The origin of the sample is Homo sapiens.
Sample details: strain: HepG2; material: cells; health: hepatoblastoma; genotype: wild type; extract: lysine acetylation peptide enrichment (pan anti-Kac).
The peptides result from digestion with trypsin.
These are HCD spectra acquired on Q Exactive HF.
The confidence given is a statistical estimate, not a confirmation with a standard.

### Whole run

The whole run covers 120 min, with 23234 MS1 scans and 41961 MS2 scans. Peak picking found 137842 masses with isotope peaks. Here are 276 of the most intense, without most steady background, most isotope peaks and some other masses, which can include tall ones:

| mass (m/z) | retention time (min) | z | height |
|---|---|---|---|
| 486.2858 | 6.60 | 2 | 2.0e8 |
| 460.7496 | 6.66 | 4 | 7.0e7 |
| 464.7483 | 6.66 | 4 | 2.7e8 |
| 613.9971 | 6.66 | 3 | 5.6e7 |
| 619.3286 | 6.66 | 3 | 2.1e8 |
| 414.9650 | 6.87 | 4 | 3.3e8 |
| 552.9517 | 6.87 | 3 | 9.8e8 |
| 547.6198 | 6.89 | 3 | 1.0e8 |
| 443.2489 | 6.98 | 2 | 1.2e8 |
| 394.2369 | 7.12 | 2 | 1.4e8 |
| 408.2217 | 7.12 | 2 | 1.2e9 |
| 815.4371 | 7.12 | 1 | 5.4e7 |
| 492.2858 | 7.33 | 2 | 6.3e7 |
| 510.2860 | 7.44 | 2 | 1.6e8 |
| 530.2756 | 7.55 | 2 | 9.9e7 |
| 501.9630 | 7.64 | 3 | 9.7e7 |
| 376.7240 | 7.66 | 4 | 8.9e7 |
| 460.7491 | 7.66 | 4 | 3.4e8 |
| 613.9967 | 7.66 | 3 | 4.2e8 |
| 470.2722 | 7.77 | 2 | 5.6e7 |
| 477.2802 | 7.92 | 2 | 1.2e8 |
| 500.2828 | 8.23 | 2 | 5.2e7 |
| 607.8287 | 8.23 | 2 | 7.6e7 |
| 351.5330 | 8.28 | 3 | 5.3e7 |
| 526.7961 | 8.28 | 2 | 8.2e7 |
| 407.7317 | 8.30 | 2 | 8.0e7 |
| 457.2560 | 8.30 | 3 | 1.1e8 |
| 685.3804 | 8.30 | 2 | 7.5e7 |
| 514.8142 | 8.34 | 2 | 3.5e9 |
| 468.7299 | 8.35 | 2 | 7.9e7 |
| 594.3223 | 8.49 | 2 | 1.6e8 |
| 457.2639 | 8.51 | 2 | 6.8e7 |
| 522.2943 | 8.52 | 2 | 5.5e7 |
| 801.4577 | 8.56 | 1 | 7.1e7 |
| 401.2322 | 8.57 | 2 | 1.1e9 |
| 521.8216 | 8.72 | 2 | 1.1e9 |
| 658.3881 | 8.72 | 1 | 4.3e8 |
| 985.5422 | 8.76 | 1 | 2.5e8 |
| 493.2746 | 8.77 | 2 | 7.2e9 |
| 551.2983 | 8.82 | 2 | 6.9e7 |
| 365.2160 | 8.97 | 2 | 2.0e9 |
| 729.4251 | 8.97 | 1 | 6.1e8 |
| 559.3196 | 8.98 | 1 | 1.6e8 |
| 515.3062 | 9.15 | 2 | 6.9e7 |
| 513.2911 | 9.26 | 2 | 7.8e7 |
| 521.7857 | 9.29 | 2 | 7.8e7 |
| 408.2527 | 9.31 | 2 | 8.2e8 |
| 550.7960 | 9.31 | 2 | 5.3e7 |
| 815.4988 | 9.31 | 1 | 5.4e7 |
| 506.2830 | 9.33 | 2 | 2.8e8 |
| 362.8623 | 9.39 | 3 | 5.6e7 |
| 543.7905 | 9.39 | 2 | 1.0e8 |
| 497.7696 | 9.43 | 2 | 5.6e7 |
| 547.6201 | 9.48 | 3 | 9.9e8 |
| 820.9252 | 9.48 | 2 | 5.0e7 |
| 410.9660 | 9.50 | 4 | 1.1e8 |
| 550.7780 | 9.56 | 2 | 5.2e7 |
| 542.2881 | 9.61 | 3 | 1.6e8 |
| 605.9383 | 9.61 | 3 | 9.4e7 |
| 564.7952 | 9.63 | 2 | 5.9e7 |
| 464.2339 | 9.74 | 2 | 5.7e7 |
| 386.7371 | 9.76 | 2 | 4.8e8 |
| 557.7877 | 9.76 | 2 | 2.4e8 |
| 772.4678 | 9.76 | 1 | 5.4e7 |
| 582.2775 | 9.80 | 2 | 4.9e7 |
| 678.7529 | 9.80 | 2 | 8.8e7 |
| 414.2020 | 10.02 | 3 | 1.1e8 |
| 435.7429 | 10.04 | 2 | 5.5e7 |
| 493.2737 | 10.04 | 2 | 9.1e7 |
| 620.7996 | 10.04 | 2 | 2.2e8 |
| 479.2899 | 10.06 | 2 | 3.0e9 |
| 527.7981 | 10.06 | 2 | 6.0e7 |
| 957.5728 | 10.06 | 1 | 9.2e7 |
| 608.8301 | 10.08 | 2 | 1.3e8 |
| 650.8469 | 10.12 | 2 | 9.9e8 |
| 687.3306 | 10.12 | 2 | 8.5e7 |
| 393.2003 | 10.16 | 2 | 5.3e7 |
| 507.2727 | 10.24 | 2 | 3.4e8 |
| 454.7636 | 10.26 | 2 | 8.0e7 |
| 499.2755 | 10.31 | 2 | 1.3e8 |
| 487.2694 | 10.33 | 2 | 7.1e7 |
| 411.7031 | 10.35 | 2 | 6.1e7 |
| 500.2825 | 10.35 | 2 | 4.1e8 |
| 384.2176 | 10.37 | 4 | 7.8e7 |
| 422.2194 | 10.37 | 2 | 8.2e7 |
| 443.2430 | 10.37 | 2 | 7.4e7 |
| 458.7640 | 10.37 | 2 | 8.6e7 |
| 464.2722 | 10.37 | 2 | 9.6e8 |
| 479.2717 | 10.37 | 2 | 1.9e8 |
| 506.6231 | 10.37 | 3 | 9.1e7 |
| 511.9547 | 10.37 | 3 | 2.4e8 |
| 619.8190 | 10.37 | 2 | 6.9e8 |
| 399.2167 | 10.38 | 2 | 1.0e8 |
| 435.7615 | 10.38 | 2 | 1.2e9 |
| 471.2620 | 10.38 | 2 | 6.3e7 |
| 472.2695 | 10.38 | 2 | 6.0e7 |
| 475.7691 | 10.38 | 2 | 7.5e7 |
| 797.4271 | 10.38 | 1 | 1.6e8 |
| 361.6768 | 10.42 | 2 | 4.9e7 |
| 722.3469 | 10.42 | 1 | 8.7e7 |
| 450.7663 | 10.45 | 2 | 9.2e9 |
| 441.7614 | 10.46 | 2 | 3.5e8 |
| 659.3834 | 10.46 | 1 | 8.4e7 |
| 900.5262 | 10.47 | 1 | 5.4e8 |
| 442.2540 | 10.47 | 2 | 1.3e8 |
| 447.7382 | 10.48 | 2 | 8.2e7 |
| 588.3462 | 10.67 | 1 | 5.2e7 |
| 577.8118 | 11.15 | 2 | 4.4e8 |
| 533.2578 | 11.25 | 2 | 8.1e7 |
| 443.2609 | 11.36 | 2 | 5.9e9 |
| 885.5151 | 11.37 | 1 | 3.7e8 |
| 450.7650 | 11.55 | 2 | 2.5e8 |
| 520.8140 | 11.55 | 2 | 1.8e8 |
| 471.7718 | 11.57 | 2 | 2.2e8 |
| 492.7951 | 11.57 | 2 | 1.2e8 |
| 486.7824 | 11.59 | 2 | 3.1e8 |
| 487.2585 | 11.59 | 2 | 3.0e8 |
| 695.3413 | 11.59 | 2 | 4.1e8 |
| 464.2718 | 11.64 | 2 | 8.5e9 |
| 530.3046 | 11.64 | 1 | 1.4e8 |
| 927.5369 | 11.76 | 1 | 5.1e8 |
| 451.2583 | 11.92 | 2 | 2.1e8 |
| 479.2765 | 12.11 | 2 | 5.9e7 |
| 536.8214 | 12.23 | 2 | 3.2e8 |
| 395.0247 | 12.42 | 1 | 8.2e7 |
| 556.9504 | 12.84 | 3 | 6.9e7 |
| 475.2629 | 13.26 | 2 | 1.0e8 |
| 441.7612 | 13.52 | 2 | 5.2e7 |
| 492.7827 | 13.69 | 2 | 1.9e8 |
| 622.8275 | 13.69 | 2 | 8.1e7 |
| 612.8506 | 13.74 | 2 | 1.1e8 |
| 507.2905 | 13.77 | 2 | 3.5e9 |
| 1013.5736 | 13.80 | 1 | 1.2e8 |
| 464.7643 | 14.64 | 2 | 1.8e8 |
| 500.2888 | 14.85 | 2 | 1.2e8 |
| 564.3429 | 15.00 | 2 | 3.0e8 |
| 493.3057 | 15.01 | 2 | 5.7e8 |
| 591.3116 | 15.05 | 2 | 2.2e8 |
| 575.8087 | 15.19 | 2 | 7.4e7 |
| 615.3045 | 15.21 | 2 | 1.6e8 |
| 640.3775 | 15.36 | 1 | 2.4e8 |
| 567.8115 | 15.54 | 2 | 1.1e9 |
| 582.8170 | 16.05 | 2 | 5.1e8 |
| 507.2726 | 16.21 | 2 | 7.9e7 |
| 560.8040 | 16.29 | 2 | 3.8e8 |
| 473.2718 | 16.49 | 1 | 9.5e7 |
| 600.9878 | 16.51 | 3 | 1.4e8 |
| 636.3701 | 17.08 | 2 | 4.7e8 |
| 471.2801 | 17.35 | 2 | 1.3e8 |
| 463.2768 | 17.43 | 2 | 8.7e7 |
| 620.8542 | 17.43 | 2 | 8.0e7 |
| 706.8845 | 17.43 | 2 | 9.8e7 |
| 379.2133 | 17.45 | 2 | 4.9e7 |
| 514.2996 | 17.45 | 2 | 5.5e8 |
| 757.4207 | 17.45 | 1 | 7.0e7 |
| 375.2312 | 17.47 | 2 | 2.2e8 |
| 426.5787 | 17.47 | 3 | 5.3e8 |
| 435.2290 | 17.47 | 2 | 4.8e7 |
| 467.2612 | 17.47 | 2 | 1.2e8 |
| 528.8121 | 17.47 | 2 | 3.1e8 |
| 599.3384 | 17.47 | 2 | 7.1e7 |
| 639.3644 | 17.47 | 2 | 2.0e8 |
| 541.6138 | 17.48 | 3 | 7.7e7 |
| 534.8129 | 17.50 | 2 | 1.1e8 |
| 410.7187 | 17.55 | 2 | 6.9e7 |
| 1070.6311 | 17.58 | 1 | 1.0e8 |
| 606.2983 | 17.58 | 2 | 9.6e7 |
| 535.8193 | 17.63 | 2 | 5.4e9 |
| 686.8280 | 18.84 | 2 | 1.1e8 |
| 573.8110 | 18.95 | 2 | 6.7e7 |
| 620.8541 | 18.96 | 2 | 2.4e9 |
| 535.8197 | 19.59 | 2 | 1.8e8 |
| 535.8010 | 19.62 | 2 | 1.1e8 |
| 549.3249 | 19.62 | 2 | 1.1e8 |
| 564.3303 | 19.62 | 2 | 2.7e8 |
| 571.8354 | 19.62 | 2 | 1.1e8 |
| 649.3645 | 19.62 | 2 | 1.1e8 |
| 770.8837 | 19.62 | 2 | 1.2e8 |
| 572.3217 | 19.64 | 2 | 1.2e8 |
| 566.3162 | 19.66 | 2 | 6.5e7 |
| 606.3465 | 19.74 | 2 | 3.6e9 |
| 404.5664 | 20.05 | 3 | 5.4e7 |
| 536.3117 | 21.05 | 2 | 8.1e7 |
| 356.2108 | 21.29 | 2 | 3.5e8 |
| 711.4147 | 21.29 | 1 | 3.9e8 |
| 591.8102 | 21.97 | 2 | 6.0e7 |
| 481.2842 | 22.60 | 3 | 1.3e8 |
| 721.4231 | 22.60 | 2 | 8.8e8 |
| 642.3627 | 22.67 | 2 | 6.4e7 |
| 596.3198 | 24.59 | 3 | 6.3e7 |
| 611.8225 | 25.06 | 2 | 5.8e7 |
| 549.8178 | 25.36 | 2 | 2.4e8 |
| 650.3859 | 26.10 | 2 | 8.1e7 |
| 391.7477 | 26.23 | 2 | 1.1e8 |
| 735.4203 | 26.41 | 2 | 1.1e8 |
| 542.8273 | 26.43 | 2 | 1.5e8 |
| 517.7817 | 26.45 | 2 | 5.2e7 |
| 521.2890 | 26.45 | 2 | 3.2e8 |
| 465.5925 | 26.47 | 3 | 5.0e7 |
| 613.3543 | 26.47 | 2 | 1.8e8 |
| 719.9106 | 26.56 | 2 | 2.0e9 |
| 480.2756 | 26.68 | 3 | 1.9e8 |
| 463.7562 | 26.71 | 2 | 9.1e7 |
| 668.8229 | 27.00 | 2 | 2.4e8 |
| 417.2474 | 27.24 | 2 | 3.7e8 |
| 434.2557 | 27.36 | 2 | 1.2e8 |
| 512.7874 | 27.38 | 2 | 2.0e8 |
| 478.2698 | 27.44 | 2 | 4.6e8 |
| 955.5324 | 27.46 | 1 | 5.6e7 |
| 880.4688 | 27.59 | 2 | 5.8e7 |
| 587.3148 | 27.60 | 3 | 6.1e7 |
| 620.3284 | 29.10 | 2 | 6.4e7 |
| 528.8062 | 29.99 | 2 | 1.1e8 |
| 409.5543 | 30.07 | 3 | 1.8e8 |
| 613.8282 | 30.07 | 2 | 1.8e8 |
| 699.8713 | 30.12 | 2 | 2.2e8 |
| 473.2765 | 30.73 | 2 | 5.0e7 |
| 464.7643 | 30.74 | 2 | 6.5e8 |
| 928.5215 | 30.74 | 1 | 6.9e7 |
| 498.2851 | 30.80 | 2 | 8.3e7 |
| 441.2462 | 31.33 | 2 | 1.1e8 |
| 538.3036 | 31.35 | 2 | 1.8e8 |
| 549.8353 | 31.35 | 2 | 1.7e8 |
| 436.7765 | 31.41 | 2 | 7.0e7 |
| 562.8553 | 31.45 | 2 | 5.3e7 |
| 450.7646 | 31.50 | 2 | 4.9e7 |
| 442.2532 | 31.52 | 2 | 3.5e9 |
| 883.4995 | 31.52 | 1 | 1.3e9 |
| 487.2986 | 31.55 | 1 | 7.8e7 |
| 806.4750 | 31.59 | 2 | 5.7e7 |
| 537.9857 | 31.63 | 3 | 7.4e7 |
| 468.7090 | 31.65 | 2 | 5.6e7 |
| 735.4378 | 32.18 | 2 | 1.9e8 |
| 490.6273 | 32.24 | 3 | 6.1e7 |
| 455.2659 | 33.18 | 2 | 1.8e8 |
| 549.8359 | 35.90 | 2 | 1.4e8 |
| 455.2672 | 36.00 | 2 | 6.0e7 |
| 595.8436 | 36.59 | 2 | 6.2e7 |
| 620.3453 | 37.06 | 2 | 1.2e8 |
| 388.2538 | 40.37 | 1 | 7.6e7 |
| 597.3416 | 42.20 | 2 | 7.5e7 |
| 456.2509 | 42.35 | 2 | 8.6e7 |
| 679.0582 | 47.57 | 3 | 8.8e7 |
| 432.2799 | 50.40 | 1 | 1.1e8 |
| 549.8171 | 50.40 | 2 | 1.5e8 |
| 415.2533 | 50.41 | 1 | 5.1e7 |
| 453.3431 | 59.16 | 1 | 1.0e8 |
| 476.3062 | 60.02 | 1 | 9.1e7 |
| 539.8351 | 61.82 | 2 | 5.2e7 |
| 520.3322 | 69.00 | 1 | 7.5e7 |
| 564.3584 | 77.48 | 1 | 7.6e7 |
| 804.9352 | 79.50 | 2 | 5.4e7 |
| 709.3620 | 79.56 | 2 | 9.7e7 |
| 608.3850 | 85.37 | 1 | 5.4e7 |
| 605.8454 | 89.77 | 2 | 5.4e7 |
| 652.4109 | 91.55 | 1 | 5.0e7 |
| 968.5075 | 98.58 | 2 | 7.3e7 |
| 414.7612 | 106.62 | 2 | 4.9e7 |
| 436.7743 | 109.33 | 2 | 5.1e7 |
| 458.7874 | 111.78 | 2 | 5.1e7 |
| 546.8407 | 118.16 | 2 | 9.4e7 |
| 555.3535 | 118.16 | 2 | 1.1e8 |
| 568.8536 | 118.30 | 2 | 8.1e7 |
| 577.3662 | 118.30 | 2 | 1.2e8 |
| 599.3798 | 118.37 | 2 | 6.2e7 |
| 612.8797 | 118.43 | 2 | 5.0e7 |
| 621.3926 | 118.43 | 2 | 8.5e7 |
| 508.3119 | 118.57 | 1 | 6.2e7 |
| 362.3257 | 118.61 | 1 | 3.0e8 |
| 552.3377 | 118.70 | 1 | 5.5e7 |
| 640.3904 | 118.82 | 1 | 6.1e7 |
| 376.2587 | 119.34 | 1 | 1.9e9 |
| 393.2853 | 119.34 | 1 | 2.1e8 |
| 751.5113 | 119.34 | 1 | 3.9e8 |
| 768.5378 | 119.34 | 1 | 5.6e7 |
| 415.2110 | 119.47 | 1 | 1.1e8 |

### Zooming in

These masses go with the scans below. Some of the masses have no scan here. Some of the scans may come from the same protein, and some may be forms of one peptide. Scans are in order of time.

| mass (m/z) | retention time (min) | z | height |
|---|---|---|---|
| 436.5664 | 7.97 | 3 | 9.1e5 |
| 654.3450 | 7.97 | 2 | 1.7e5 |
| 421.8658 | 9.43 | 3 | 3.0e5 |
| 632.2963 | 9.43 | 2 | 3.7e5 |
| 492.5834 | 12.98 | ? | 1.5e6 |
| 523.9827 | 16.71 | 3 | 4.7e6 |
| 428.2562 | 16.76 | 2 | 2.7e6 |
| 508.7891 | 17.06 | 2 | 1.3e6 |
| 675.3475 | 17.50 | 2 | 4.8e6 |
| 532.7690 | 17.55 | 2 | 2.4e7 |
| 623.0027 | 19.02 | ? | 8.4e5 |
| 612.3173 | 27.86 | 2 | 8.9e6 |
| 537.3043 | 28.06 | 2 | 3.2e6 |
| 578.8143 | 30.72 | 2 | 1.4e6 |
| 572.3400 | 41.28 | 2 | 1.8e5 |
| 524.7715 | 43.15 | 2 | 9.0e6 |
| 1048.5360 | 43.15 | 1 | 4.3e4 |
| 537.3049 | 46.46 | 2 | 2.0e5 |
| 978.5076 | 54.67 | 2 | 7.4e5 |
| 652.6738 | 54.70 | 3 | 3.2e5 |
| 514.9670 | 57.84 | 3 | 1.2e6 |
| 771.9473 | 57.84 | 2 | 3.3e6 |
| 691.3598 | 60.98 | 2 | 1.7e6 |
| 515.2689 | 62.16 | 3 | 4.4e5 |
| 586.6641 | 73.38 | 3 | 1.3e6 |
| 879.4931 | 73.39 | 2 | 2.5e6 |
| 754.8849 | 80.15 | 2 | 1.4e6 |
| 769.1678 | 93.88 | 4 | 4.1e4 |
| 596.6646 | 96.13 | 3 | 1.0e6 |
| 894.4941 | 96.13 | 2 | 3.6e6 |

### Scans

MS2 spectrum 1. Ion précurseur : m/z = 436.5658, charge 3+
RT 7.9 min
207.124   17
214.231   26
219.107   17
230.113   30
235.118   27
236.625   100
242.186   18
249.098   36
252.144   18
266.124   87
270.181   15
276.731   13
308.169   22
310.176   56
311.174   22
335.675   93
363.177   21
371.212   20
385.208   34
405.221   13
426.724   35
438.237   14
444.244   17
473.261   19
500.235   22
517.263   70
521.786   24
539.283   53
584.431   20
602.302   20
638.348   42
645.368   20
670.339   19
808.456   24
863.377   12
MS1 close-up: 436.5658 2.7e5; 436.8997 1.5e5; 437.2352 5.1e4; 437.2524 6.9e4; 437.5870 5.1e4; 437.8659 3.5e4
Fragment annotation:
- y2, 310.176
- y3, 438.237
- y4, 539.283
- y5, 638.348
- y6, 808.456
- y7^2+, 473.261
- y8^2+, 521.786
- b2, 266.124
- b3, 363.177
- b4, 500.235
- b5, 670.339
- b5^2+, 335.675
- b6^2+, 385.208
- b2-NH3, 249.098
- b7-H2O^2+, 426.724
- int. PH-CO, 207.124
- int. TQ, 230.113
- int. PH, 235.118
- int. K[+42.0106]V-CO, 242.186
- int. K[+42.0106]V, 270.181
- int. HK[+42.0106], 308.169
- int. PHK[+42.0106], 405.221
What it could be:
1. HQPHK[+42.0106]VTQYK | 99%

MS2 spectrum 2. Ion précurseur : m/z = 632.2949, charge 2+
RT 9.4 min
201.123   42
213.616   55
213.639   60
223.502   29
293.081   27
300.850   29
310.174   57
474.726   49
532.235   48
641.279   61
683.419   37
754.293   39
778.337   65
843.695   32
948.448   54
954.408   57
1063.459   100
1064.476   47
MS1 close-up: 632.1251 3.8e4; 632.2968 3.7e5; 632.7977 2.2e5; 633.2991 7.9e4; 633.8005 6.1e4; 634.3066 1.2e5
Fragment annotation:
- y2, 310.174
- y5, 641.279
- y6, 778.337
- y7, 948.448
- y7^2+, 474.726
- y8, 1063.459
- y8^2+, 532.235
- b2, 201.123
- b8, 954.408
What it could be:
1. TVDK[+42.0106]HSDEYK | 99%

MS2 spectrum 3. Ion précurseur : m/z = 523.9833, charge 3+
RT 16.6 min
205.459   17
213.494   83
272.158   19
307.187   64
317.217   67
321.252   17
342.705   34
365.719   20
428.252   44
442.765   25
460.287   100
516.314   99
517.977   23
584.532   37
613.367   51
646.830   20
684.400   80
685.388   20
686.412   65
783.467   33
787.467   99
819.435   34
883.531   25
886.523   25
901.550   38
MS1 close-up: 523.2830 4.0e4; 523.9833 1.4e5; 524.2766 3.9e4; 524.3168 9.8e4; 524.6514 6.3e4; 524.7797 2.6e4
Fragment annotation: none made
What it could be: no confident match

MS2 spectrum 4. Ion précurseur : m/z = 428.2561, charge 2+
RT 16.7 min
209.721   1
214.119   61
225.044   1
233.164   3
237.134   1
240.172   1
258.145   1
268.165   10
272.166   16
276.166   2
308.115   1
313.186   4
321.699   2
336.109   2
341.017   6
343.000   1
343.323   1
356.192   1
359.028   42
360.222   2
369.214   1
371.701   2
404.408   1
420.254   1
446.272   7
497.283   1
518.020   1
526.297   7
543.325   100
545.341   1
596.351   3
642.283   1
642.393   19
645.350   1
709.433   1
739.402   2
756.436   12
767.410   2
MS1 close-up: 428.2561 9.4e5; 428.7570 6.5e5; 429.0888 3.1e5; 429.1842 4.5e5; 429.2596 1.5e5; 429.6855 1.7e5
Fragment annotation:
- y2, 276.166
- y3, 446.272
- y4, 543.325
- y4^2+, 272.166
- y5, 642.393
- y5^2+, 321.699
- y6, 756.436
- b2, 214.119
- b3, 313.186
- y4-NH3, 526.297
- y6-NH3, 739.402
- int. PK[+42.0106]-CO, 240.172
- int. PK[+42.0106], 268.165
- int. PK[+42.0106]T, 369.214
What it could be:
1. VNVPK[+42.0106]TR | 98%

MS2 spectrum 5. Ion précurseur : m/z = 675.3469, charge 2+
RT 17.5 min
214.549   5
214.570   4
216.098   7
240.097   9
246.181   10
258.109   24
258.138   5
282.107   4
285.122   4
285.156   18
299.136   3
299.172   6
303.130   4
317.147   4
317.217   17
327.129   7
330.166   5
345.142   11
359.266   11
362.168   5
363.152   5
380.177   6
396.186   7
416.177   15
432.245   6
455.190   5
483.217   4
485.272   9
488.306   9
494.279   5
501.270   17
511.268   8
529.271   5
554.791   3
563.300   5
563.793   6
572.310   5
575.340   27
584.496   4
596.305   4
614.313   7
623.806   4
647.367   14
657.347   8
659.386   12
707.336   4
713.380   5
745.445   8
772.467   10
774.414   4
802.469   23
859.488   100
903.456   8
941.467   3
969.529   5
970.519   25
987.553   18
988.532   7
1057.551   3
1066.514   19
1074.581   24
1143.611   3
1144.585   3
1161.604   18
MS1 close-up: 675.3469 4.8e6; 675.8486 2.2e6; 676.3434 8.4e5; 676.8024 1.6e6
Fragment annotation:
- y2, 246.181
- y3, 359.266
- y4, 488.306
- y5, 575.340
- y6, 745.445
- y7, 802.469
- y8, 859.488
- y9, 987.553
- y9^2+, 494.279
- y10, 1074.581
- y11, 1161.604
- b4, 363.152
- y9-H2O, 969.529
- y9-NH3, 970.519
- y9-H2O^2+, 485.272
- y10-NH3, 1057.551
- y11-H2O, 1143.611
- y11-NH3, 1144.585
- y11-H2O^2+, 572.310
- b3-H2O, 258.109
- b4-H2O, 345.142
- int. SQ, 216.098
- int. SSQ-H2O, 285.122
- int. GGK[+42.0106], 285.156
- int. SSQ, 303.130
- int. SEL, 330.166
What it could be:
1. TSSSQGGK[+42.0106]SELVK | 99%

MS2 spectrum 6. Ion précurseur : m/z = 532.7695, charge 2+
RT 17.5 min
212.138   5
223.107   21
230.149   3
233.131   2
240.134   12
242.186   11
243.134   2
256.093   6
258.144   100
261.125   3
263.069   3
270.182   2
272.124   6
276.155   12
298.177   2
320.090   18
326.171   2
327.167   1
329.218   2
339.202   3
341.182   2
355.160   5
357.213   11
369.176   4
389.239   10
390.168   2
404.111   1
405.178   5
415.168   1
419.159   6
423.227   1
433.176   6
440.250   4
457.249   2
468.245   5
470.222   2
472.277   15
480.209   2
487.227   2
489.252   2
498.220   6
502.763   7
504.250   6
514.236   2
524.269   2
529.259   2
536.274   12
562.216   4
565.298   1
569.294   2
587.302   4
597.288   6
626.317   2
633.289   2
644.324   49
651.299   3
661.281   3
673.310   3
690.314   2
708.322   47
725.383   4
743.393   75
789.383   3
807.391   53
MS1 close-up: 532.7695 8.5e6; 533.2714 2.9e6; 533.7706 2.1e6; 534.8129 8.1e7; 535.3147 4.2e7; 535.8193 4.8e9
Fragment annotation:
- y2, 276.155
- y3, 389.239
- y4, 536.274
- y5, 651.299
- y6, 708.322
- y7, 807.391
- y8^2+, 489.252
- b2, 258.144
- b3, 357.213
- b5, 529.259
- b7, 789.383
- y4-CH4SO, 472.277
- y5-CH4SO, 587.302
- y5-H2O, 633.289
- y6-CH4SO, 644.324
- y6-H2O, 690.314
- y7-CH4SO, 743.393
- b2-H2O, 240.134
- b3-H2O, 339.202
- b7-CH4SO, 725.383
- a2, 230.149
- a3, 329.218
- int. M[+15.9949]L-CO, 233.131
- int. K[+42.0106]V-CO, 242.186
- int. LE, 243.134
- int. M[+15.9949]L, 261.125
- int. DM[+15.9949], 263.069
- int. K[+42.0106]V, 270.182
- int. VGD, 272.124
- int. GDM[+15.9949], 320.090
- int. M[+15.9949]LE, 390.168
- int. VGDM[+15.9949], 419.159
- int. GDM[+15.9949]L, 433.176
What it could be:
1. SK[+42.0106]VGDM[+15.9949]LEK | 98%

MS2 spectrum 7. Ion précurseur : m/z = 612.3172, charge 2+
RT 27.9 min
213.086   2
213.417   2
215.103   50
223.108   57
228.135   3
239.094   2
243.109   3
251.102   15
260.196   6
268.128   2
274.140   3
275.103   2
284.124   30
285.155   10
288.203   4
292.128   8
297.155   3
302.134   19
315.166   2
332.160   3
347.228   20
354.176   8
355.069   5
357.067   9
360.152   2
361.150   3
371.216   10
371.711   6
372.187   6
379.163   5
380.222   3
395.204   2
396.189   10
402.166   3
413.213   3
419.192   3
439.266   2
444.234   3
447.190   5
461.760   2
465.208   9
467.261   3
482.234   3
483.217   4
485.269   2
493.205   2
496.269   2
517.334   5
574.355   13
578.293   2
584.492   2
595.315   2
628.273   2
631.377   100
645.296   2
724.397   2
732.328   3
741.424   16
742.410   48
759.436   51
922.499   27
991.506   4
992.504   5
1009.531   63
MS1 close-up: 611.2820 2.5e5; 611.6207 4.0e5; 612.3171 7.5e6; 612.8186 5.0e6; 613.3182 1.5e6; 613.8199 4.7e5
Fragment annotation:
- y2, 260.196
- y3, 347.228
- y4, 517.334
- y5, 574.355
- y6, 631.377
- y7, 759.436
- y7^2+, 380.222
- y8, 922.499
- y9, 1009.531
- b2, 215.103
- b3, 302.134
- y7-H2O, 741.424
- y7-NH3, 742.410
- y7-H2O^2+, 371.216
- y7-NH3^2+, 371.711
- y9-NH3, 992.504
- y9-H2O^2+, 496.269
- b3-H2O, 284.124
- b4-H2O, 447.190
- a3, 274.140
- int. SY-CO, 223.108
- int. GK[+42.0106], 228.135
- int. QGG, 243.109
- int. SY, 251.102
- int. GGK[+42.0106], 285.155
- int. YQ, 292.128
- int. GK[+42.0106]S-H2O, 297.155
- int. GK[+42.0106]S, 315.166
- int. SYQ-H2O, 361.150
- int. GGK[+42.0106]S, 372.187
- int. SYQ, 379.163
- int. QGGK[+42.0106], 413.213
What it could be:
1. DVSYQGGK[+42.0106]SIK | 99%

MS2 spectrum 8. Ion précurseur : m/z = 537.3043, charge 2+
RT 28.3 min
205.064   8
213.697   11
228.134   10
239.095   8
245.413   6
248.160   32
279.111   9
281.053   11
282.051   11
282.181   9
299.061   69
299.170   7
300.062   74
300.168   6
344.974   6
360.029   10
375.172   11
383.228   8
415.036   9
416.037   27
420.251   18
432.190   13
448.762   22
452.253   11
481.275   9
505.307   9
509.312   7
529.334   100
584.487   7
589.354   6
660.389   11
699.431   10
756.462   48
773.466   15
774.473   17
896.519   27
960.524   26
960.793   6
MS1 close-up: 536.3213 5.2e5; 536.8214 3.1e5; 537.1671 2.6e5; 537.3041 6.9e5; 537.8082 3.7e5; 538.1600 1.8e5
Fragment annotation:
- y2, 248.160
- y5, 529.334
- y7, 756.462
- y8^2+, 452.253
- y9, 960.524
- b4, 375.172
- y8-CH4SO^2+, 420.251
- y9-CH4SO, 896.519
- b5-CH4SO, 481.275
- precursor-CH4SO^2+, 505.307
- int. PAI, 282.181
- int. PAIT, 383.228
- int. GM[+15.9949]GK[+42.0106], 432.190
What it could be:
1. IGM[+15.9949]GK[+42.0106]PAITK | 99%

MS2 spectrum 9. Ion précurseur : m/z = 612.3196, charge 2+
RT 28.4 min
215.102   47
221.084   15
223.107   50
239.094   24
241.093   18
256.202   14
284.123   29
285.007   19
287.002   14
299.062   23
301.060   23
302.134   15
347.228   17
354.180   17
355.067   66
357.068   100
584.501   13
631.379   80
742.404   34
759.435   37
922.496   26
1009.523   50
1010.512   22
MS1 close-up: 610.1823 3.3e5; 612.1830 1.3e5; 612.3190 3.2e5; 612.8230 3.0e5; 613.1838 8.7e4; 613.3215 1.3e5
The same precursor as scan 7. Recurring here: that scan's b2, b3, y3, y6, y7, y8 and y9.
Fragment annotation:
- y3, 347.228
- y6, 631.379
- y7, 759.435
- y8, 922.496
- y9, 1009.523
- b2, 215.102
- b3, 302.134
- y7-NH3, 742.404
- b3-H2O, 284.123
What it could be:
1. DVSYQGGK[+42.0106]SIK | 99%

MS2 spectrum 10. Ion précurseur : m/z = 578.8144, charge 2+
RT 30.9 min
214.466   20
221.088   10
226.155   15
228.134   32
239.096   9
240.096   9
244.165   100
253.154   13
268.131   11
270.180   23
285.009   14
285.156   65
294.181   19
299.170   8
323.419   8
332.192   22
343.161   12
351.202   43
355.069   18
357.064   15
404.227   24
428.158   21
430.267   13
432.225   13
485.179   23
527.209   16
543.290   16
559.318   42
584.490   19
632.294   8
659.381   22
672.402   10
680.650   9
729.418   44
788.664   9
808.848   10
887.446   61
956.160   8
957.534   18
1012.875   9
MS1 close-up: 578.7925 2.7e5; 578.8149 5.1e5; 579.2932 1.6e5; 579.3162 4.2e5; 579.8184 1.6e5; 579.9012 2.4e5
Fragment annotation: none made
What it could be: not identified

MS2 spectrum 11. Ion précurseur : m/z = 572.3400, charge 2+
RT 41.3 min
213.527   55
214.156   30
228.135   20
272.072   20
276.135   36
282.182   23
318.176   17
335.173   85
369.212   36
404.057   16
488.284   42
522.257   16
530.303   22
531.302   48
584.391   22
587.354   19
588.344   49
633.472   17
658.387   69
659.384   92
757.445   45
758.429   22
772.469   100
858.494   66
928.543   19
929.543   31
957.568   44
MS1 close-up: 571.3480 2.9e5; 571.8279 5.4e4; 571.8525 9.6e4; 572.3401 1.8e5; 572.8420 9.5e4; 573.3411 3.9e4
Fragment annotation:
- y3, 318.176
- y4, 488.284
- y5, 587.354
- y6, 658.387
- y7, 757.445
- y8, 858.494
- y9, 957.568
- b4-H2O, 369.212
What it could be:
1. SVVTVAVK[+42.0106]GNK | 98%

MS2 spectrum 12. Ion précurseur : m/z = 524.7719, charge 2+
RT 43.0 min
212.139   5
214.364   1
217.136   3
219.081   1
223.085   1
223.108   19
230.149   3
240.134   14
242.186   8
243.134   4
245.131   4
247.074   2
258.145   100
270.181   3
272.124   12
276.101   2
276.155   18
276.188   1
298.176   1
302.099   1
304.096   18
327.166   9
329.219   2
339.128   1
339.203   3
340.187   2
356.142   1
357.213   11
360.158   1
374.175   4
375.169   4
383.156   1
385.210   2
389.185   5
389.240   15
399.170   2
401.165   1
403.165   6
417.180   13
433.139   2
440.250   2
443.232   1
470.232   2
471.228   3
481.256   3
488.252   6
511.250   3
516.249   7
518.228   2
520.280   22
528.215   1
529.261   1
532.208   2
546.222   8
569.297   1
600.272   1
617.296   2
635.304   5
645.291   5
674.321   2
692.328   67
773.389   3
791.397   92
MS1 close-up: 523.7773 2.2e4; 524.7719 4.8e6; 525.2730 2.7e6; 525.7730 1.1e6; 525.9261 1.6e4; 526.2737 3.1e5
Compared with scan 6, this peptide measures about 16.00 Da lighter. The peaks in common include scan 6's b2, b3, b5, y2 and y3. Moved by the same mass: scan 6's b7 to 773.389, y4 to 520.280, y5 to 635.304, y6 to 692.328, y7 to 791.397.
Fragment annotation:
- y2, 276.155
- y3, 389.240
- y4, 520.280
- y5, 635.304
- y6, 692.328
- y7, 791.397
- y8^2+, 481.256
- b2, 258.145
- b3, 357.213
- b5, 529.261
- b7, 773.389
- y5-H2O, 617.296
- y6-H2O, 674.321
- b2-H2O, 240.134
- b3-H2O, 339.203
- b3-NH3, 340.187
- b5-H2O, 511.250
- a2, 230.149
- a3, 329.219
- int. ML-CO, 217.136
- int. DM-CO, 219.081
- int. K[+42.0106]V-CO, 242.186
- int. LE, 243.134
- int. ML, 245.131
- int. DM, 247.074
- int. K[+42.0106]V, 270.181
- int. VGD, 272.124
- int. GDM, 304.096
- int. DML, 360.158
- int. MLE, 374.175
- int. VGDM, 403.165
- int. GDML, 417.180
What it could be:
1. SK[+42.0106]VGDMLEK | 99%

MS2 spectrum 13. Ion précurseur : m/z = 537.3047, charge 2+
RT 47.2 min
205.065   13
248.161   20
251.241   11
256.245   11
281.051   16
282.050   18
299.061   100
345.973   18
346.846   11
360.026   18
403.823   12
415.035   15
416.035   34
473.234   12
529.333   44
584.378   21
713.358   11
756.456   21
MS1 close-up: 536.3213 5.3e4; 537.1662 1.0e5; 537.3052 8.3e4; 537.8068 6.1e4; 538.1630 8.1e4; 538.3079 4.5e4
The same precursor as scan 8, but 19 min later. Shared peaks include that scan's y2, y5 and y7.
Fragment annotation:
- y2, 248.161
- y5, 529.333
- y7, 756.456
- b7, 713.358
What it could be:
1. IGM[+15.9949]GK[+42.0106]PAITK | 90%

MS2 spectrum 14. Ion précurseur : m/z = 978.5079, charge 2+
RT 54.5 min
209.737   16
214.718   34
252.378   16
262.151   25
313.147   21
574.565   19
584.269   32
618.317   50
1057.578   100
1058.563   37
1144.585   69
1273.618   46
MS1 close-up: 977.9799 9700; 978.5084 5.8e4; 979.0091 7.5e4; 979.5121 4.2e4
Fragment annotation:
- y2, 262.151
- y5, 618.317
- y9, 1057.578
- y10, 1144.585
- y11, 1273.618
- int. PSQ, 313.147
What it could be:
1. LLSGPSQESPQTLGK[+42.0106]ESR | 90%

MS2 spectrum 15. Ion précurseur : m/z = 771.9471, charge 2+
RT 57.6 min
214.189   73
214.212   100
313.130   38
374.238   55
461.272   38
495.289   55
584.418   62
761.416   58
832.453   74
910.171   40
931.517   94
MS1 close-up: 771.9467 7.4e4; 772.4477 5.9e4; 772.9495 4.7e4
Fragment annotation:
- y3, 374.238
- y4, 461.272
- y8, 761.416
- y9, 832.453
- y10, 931.517
- b5-H2O, 495.289
What it could be:
1. VLQATVVAVGSGSK[+42.0106]GK | 60%
2. VLQATVVAVGSGSKGK[+42.0106] | 30%

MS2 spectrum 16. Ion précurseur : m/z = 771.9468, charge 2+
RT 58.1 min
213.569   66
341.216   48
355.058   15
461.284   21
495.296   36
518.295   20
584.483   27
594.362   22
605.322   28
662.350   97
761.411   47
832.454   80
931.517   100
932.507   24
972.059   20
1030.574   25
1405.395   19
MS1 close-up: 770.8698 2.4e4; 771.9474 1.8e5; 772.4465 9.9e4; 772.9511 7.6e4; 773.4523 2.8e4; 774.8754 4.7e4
Fragment annotation:
- y5, 518.295
- y6, 605.322
- y7, 662.350
- y8, 761.411
- y9, 832.454
- y10, 931.517
- y11, 1030.574
- b3, 341.216
- b5-H2O, 495.296
- b6-H2O, 594.362
What it could be:
1. VLQATVVAVGSGSK[+42.0106]GK | 95%

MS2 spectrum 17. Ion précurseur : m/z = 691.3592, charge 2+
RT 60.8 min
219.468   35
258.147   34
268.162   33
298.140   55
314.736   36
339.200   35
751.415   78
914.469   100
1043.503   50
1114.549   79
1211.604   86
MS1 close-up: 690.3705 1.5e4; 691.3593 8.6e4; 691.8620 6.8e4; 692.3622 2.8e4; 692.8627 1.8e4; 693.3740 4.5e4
Fragment annotation:
- y7, 751.415
- y8, 914.469
- y9, 1043.503
- y10, 1114.549
- y11, 1211.604
- b2, 268.162
- b3, 339.200
- int. PAE, 298.140
What it could be:
1. K[+42.0106]PAEYGYVSLGR | 90%

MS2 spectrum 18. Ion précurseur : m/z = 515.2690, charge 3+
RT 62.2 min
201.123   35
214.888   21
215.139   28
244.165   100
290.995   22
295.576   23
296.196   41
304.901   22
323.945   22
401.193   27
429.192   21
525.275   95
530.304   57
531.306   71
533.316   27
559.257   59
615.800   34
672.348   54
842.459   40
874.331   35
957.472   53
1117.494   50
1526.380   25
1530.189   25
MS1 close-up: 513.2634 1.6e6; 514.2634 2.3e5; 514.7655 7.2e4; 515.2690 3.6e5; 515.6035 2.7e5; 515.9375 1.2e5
Fragment annotation:
- y2, 244.165
- y5, 525.275
- y6, 672.348
- y7, 842.459
- y8, 957.472
- y9, 1117.494
- y9^2+, 559.257
- y10^2+, 615.800
- b2, 201.123
- b3-H2O, 296.196
- int. TI, 215.139
What it could be:
1. VTILC[+57.0215]DK[+42.0106]FSGHPK | 99%

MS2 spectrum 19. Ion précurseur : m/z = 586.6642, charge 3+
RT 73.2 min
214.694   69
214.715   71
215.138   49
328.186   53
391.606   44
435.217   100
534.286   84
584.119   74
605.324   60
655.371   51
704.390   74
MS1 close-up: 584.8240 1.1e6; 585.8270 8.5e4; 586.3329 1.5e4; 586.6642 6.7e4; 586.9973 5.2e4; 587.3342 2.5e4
Fragment annotation:
- y5, 435.217
- y6, 534.286
- y7, 605.324
- y8, 704.390
- b6, 655.371
- b6^2+, 328.186
What it could be:
1. SQGK[+42.0106]VLQATVVAVGSGSK | 90%

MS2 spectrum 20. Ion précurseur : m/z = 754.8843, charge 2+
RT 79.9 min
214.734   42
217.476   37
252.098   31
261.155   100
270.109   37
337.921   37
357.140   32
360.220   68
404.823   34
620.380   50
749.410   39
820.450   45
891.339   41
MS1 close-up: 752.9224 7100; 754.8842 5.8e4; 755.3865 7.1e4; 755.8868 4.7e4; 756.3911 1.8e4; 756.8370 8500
Fragment annotation:
- y3, 261.155
- y4, 360.220
- y6, 620.380
- y7, 749.410
- y8, 820.450
- b3-H2O, 270.109
- b4-H2O, 357.140
What it could be:
1. [+42.0106]-ASSSGSK[+42.0106]AEFIVGGK | 90%

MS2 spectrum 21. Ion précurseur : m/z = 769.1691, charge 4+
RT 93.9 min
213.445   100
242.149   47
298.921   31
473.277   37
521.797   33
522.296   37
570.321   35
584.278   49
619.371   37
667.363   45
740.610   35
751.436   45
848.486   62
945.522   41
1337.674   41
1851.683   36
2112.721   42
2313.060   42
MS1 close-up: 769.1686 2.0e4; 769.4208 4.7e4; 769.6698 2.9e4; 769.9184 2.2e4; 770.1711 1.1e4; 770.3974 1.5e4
Fragment annotation:
- y7, 751.436
- y8, 848.486
- y9, 945.522
- y9^2+, 473.277
- y10^2+, 521.797
- y11^2+, 570.321
- b3, 242.149
- b6-H2O, 522.296
What it could be:
1. LGAAK[+42.0106]GALHPGC[+57.0215]FAPLHPPPPPPPPPAELK | 60%
2. anything else | 40%

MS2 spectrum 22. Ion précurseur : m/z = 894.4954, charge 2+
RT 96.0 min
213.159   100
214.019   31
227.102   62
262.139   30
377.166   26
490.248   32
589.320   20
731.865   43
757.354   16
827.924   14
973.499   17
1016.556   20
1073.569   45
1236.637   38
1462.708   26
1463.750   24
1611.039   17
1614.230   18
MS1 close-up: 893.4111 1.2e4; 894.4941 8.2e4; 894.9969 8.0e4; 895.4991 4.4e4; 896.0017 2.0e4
Fragment annotation:
- y2, 262.139
- y3, 377.166
- y4, 490.248
- y5, 589.320
- y9, 1016.556
- y10, 1073.569
- y11, 1236.637
- y13^2+, 731.865
- b2, 213.159
- int. PE, 227.102
What it could be:
1. VLLPEYGGTK[+42.0106]VVLDDK | 99%

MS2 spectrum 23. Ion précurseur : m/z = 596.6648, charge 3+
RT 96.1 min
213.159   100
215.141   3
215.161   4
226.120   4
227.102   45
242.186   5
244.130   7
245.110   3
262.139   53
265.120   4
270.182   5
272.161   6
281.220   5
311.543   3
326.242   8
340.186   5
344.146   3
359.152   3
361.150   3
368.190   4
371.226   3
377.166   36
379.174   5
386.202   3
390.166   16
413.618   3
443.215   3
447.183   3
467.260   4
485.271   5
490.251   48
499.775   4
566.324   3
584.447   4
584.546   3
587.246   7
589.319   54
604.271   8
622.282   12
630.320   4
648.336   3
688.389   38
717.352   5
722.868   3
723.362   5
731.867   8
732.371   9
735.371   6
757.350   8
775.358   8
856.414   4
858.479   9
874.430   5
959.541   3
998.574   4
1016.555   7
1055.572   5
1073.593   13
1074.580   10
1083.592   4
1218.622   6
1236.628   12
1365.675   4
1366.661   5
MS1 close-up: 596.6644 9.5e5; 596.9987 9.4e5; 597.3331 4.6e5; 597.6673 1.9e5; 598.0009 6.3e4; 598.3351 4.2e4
Same neutral mass as scan 22, at another charge and at about the same time. The peaks in common include scan 22's y2, y3, y4, y5, y9, y10, y11 and y13^2+.
Fragment annotation:
- y2, 262.139
- y3, 377.166
- y4, 490.251
- y5, 589.319
- y6, 688.389
- y7, 858.479
- y8, 959.541
- y9, 1016.555
- y10, 1073.593
- y11, 1236.628
- y12, 1365.675
- y13^2+, 731.867
- b2, 213.159
- b3, 326.242
- y2-H2O, 244.130
- y2-NH3, 245.110
- y3-H2O, 359.152
- y9-H2O^2+, 499.775
- y10-H2O, 1055.572
- y11-H2O, 1218.622
- y13-H2O^2+, 722.868
- y13-NH3^2+, 723.362
- b10-NH3, 1083.592
- int. PE, 227.102
- int. K[+42.0106]V-CO, 242.186
- int. K[+42.0106]V, 270.182
- int. TK[+42.0106], 272.161
- int. LPE, 340.186
- int. LDD, 344.146
- int. TK[+42.0106]V, 371.226
- int. GGTK[+42.0106], 386.202
- int. PEY, 390.166
- int. VLDD, 443.215
- int. PEYG, 447.183
- y13^2+ isotope, 732.371
What it could be:
1. VLLPEYGGTK[+42.0106]VVLDDK | 99%

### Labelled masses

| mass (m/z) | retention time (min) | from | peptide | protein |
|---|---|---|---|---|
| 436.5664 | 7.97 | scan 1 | HQPHK[+42.0106]VTQYK | RPL36A (or a close relative) |
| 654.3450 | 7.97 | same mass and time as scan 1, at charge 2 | HQPHK[+42.0106]VTQYK | RPL36A (or a close relative) |
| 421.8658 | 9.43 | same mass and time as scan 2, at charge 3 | TVDK[+42.0106]HSDEYK | CEBPB |
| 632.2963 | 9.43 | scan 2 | TVDK[+42.0106]HSDEYK | CEBPB |
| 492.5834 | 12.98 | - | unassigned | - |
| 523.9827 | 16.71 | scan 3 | unassigned | - |
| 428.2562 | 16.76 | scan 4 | VNVPK[+42.0106]TR | RPL36A (or a close relative) |
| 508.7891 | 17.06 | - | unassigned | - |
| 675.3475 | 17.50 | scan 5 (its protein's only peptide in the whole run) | TSSSQGGK[+42.0106]SELVK | SDHAF4 (rests on one peptide) |
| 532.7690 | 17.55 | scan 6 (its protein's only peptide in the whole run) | SK[+42.0106]VGDM[+15.9949]LEK | PCID2 (rests on one peptide) |
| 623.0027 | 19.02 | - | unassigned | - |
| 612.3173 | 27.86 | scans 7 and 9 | DVSYQGGK[+42.0106]SIK | KMT2C |
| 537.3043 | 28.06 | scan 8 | IGM[+15.9949]GK[+42.0106]PAITK | KMT2C |
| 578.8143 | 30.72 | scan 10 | unassigned | - |
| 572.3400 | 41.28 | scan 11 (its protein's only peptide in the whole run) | SVVTVAVK[+42.0106]GNK | ZNF638 (rests on one peptide) |
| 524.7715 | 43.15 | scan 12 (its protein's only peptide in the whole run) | SK[+42.0106]VGDMLEK | PCID2 (rests on one peptide) |
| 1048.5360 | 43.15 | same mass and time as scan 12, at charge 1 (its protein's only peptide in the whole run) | SK[+42.0106]VGDMLEK | PCID2 (rests on one peptide) |
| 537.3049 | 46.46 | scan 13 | IGM[+15.9949]GK[+42.0106]PAITK | KMT2C |
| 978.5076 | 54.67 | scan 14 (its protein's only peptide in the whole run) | LLSGPSQESPQTLGK[+42.0106]ESR | REPIN1 (rests on one peptide) |
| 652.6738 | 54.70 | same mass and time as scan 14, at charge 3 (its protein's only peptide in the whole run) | LLSGPSQESPQTLGK[+42.0106]ESR | REPIN1 (rests on one peptide) |
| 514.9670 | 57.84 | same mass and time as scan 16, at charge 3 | VLQATVVAVGSGSK[+42.0106]GK | HSPE1 |
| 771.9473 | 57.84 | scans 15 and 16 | VLQATVVAVGSGSK[+42.0106]GK | HSPE1 |
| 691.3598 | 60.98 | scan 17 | K[+42.0106]PAEYGYVSLGR | CEBPB |
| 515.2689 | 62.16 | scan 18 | VTILC[+57.0215]DK[+42.0106]FSGHPK | PABPN1 (or a close relative) |
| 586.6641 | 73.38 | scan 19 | SQGK[+42.0106]VLQATVVAVGSGSK | HSPE1 |
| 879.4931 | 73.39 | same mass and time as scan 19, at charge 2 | SQGK[+42.0106]VLQATVVAVGSGSK | HSPE1 |
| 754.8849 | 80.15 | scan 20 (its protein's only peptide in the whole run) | [+42.0106]-ASSSGSK[+42.0106]AEFIVGGK | CSNK1A1 (rests on one peptide) |
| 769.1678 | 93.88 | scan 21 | LGAAK[+42.0106]GALHPGC[+57.0215]FAPLHPPPPPPPPPAELK (uncertain) | CEBPB, if the peptide is right |
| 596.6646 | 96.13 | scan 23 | VLLPEYGGTK[+42.0106]VVLDDK | HSPE1 |
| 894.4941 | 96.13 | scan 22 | VLLPEYGGTK[+42.0106]VVLDDK | HSPE1 |

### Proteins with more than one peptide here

- Scans 1 and 4: 2 peptides of Large ribosomal subunit protein eL42 (RPL36A, P83881). These scans cover residues 2-8 and 18-27 of its 106 residues. Each could also come from a close relative.
- Scans 2 and 17: 2 peptides of CCAAT/enhancer-binding protein beta (CEBPB, P17676). These scans cover residues 133-144 and 266-275 of its 345 residues. Scan 21 may belong here too.
- Scans 7, 8, 9 and 13: 2 peptides of Histone-lysine N-methyltransferase 2C (KMT2C, Q8NEZ4). These scans cover residues 751-761 and 823-832 of its 4911 residues.
- Scans 15, 16, 19, 22 and 23: 3 peptides of 10 kDa heat shock protein, mitochondrial (HSPE1, P61604). These scans cover residues 37-56 and 71-86 of its 102 residues.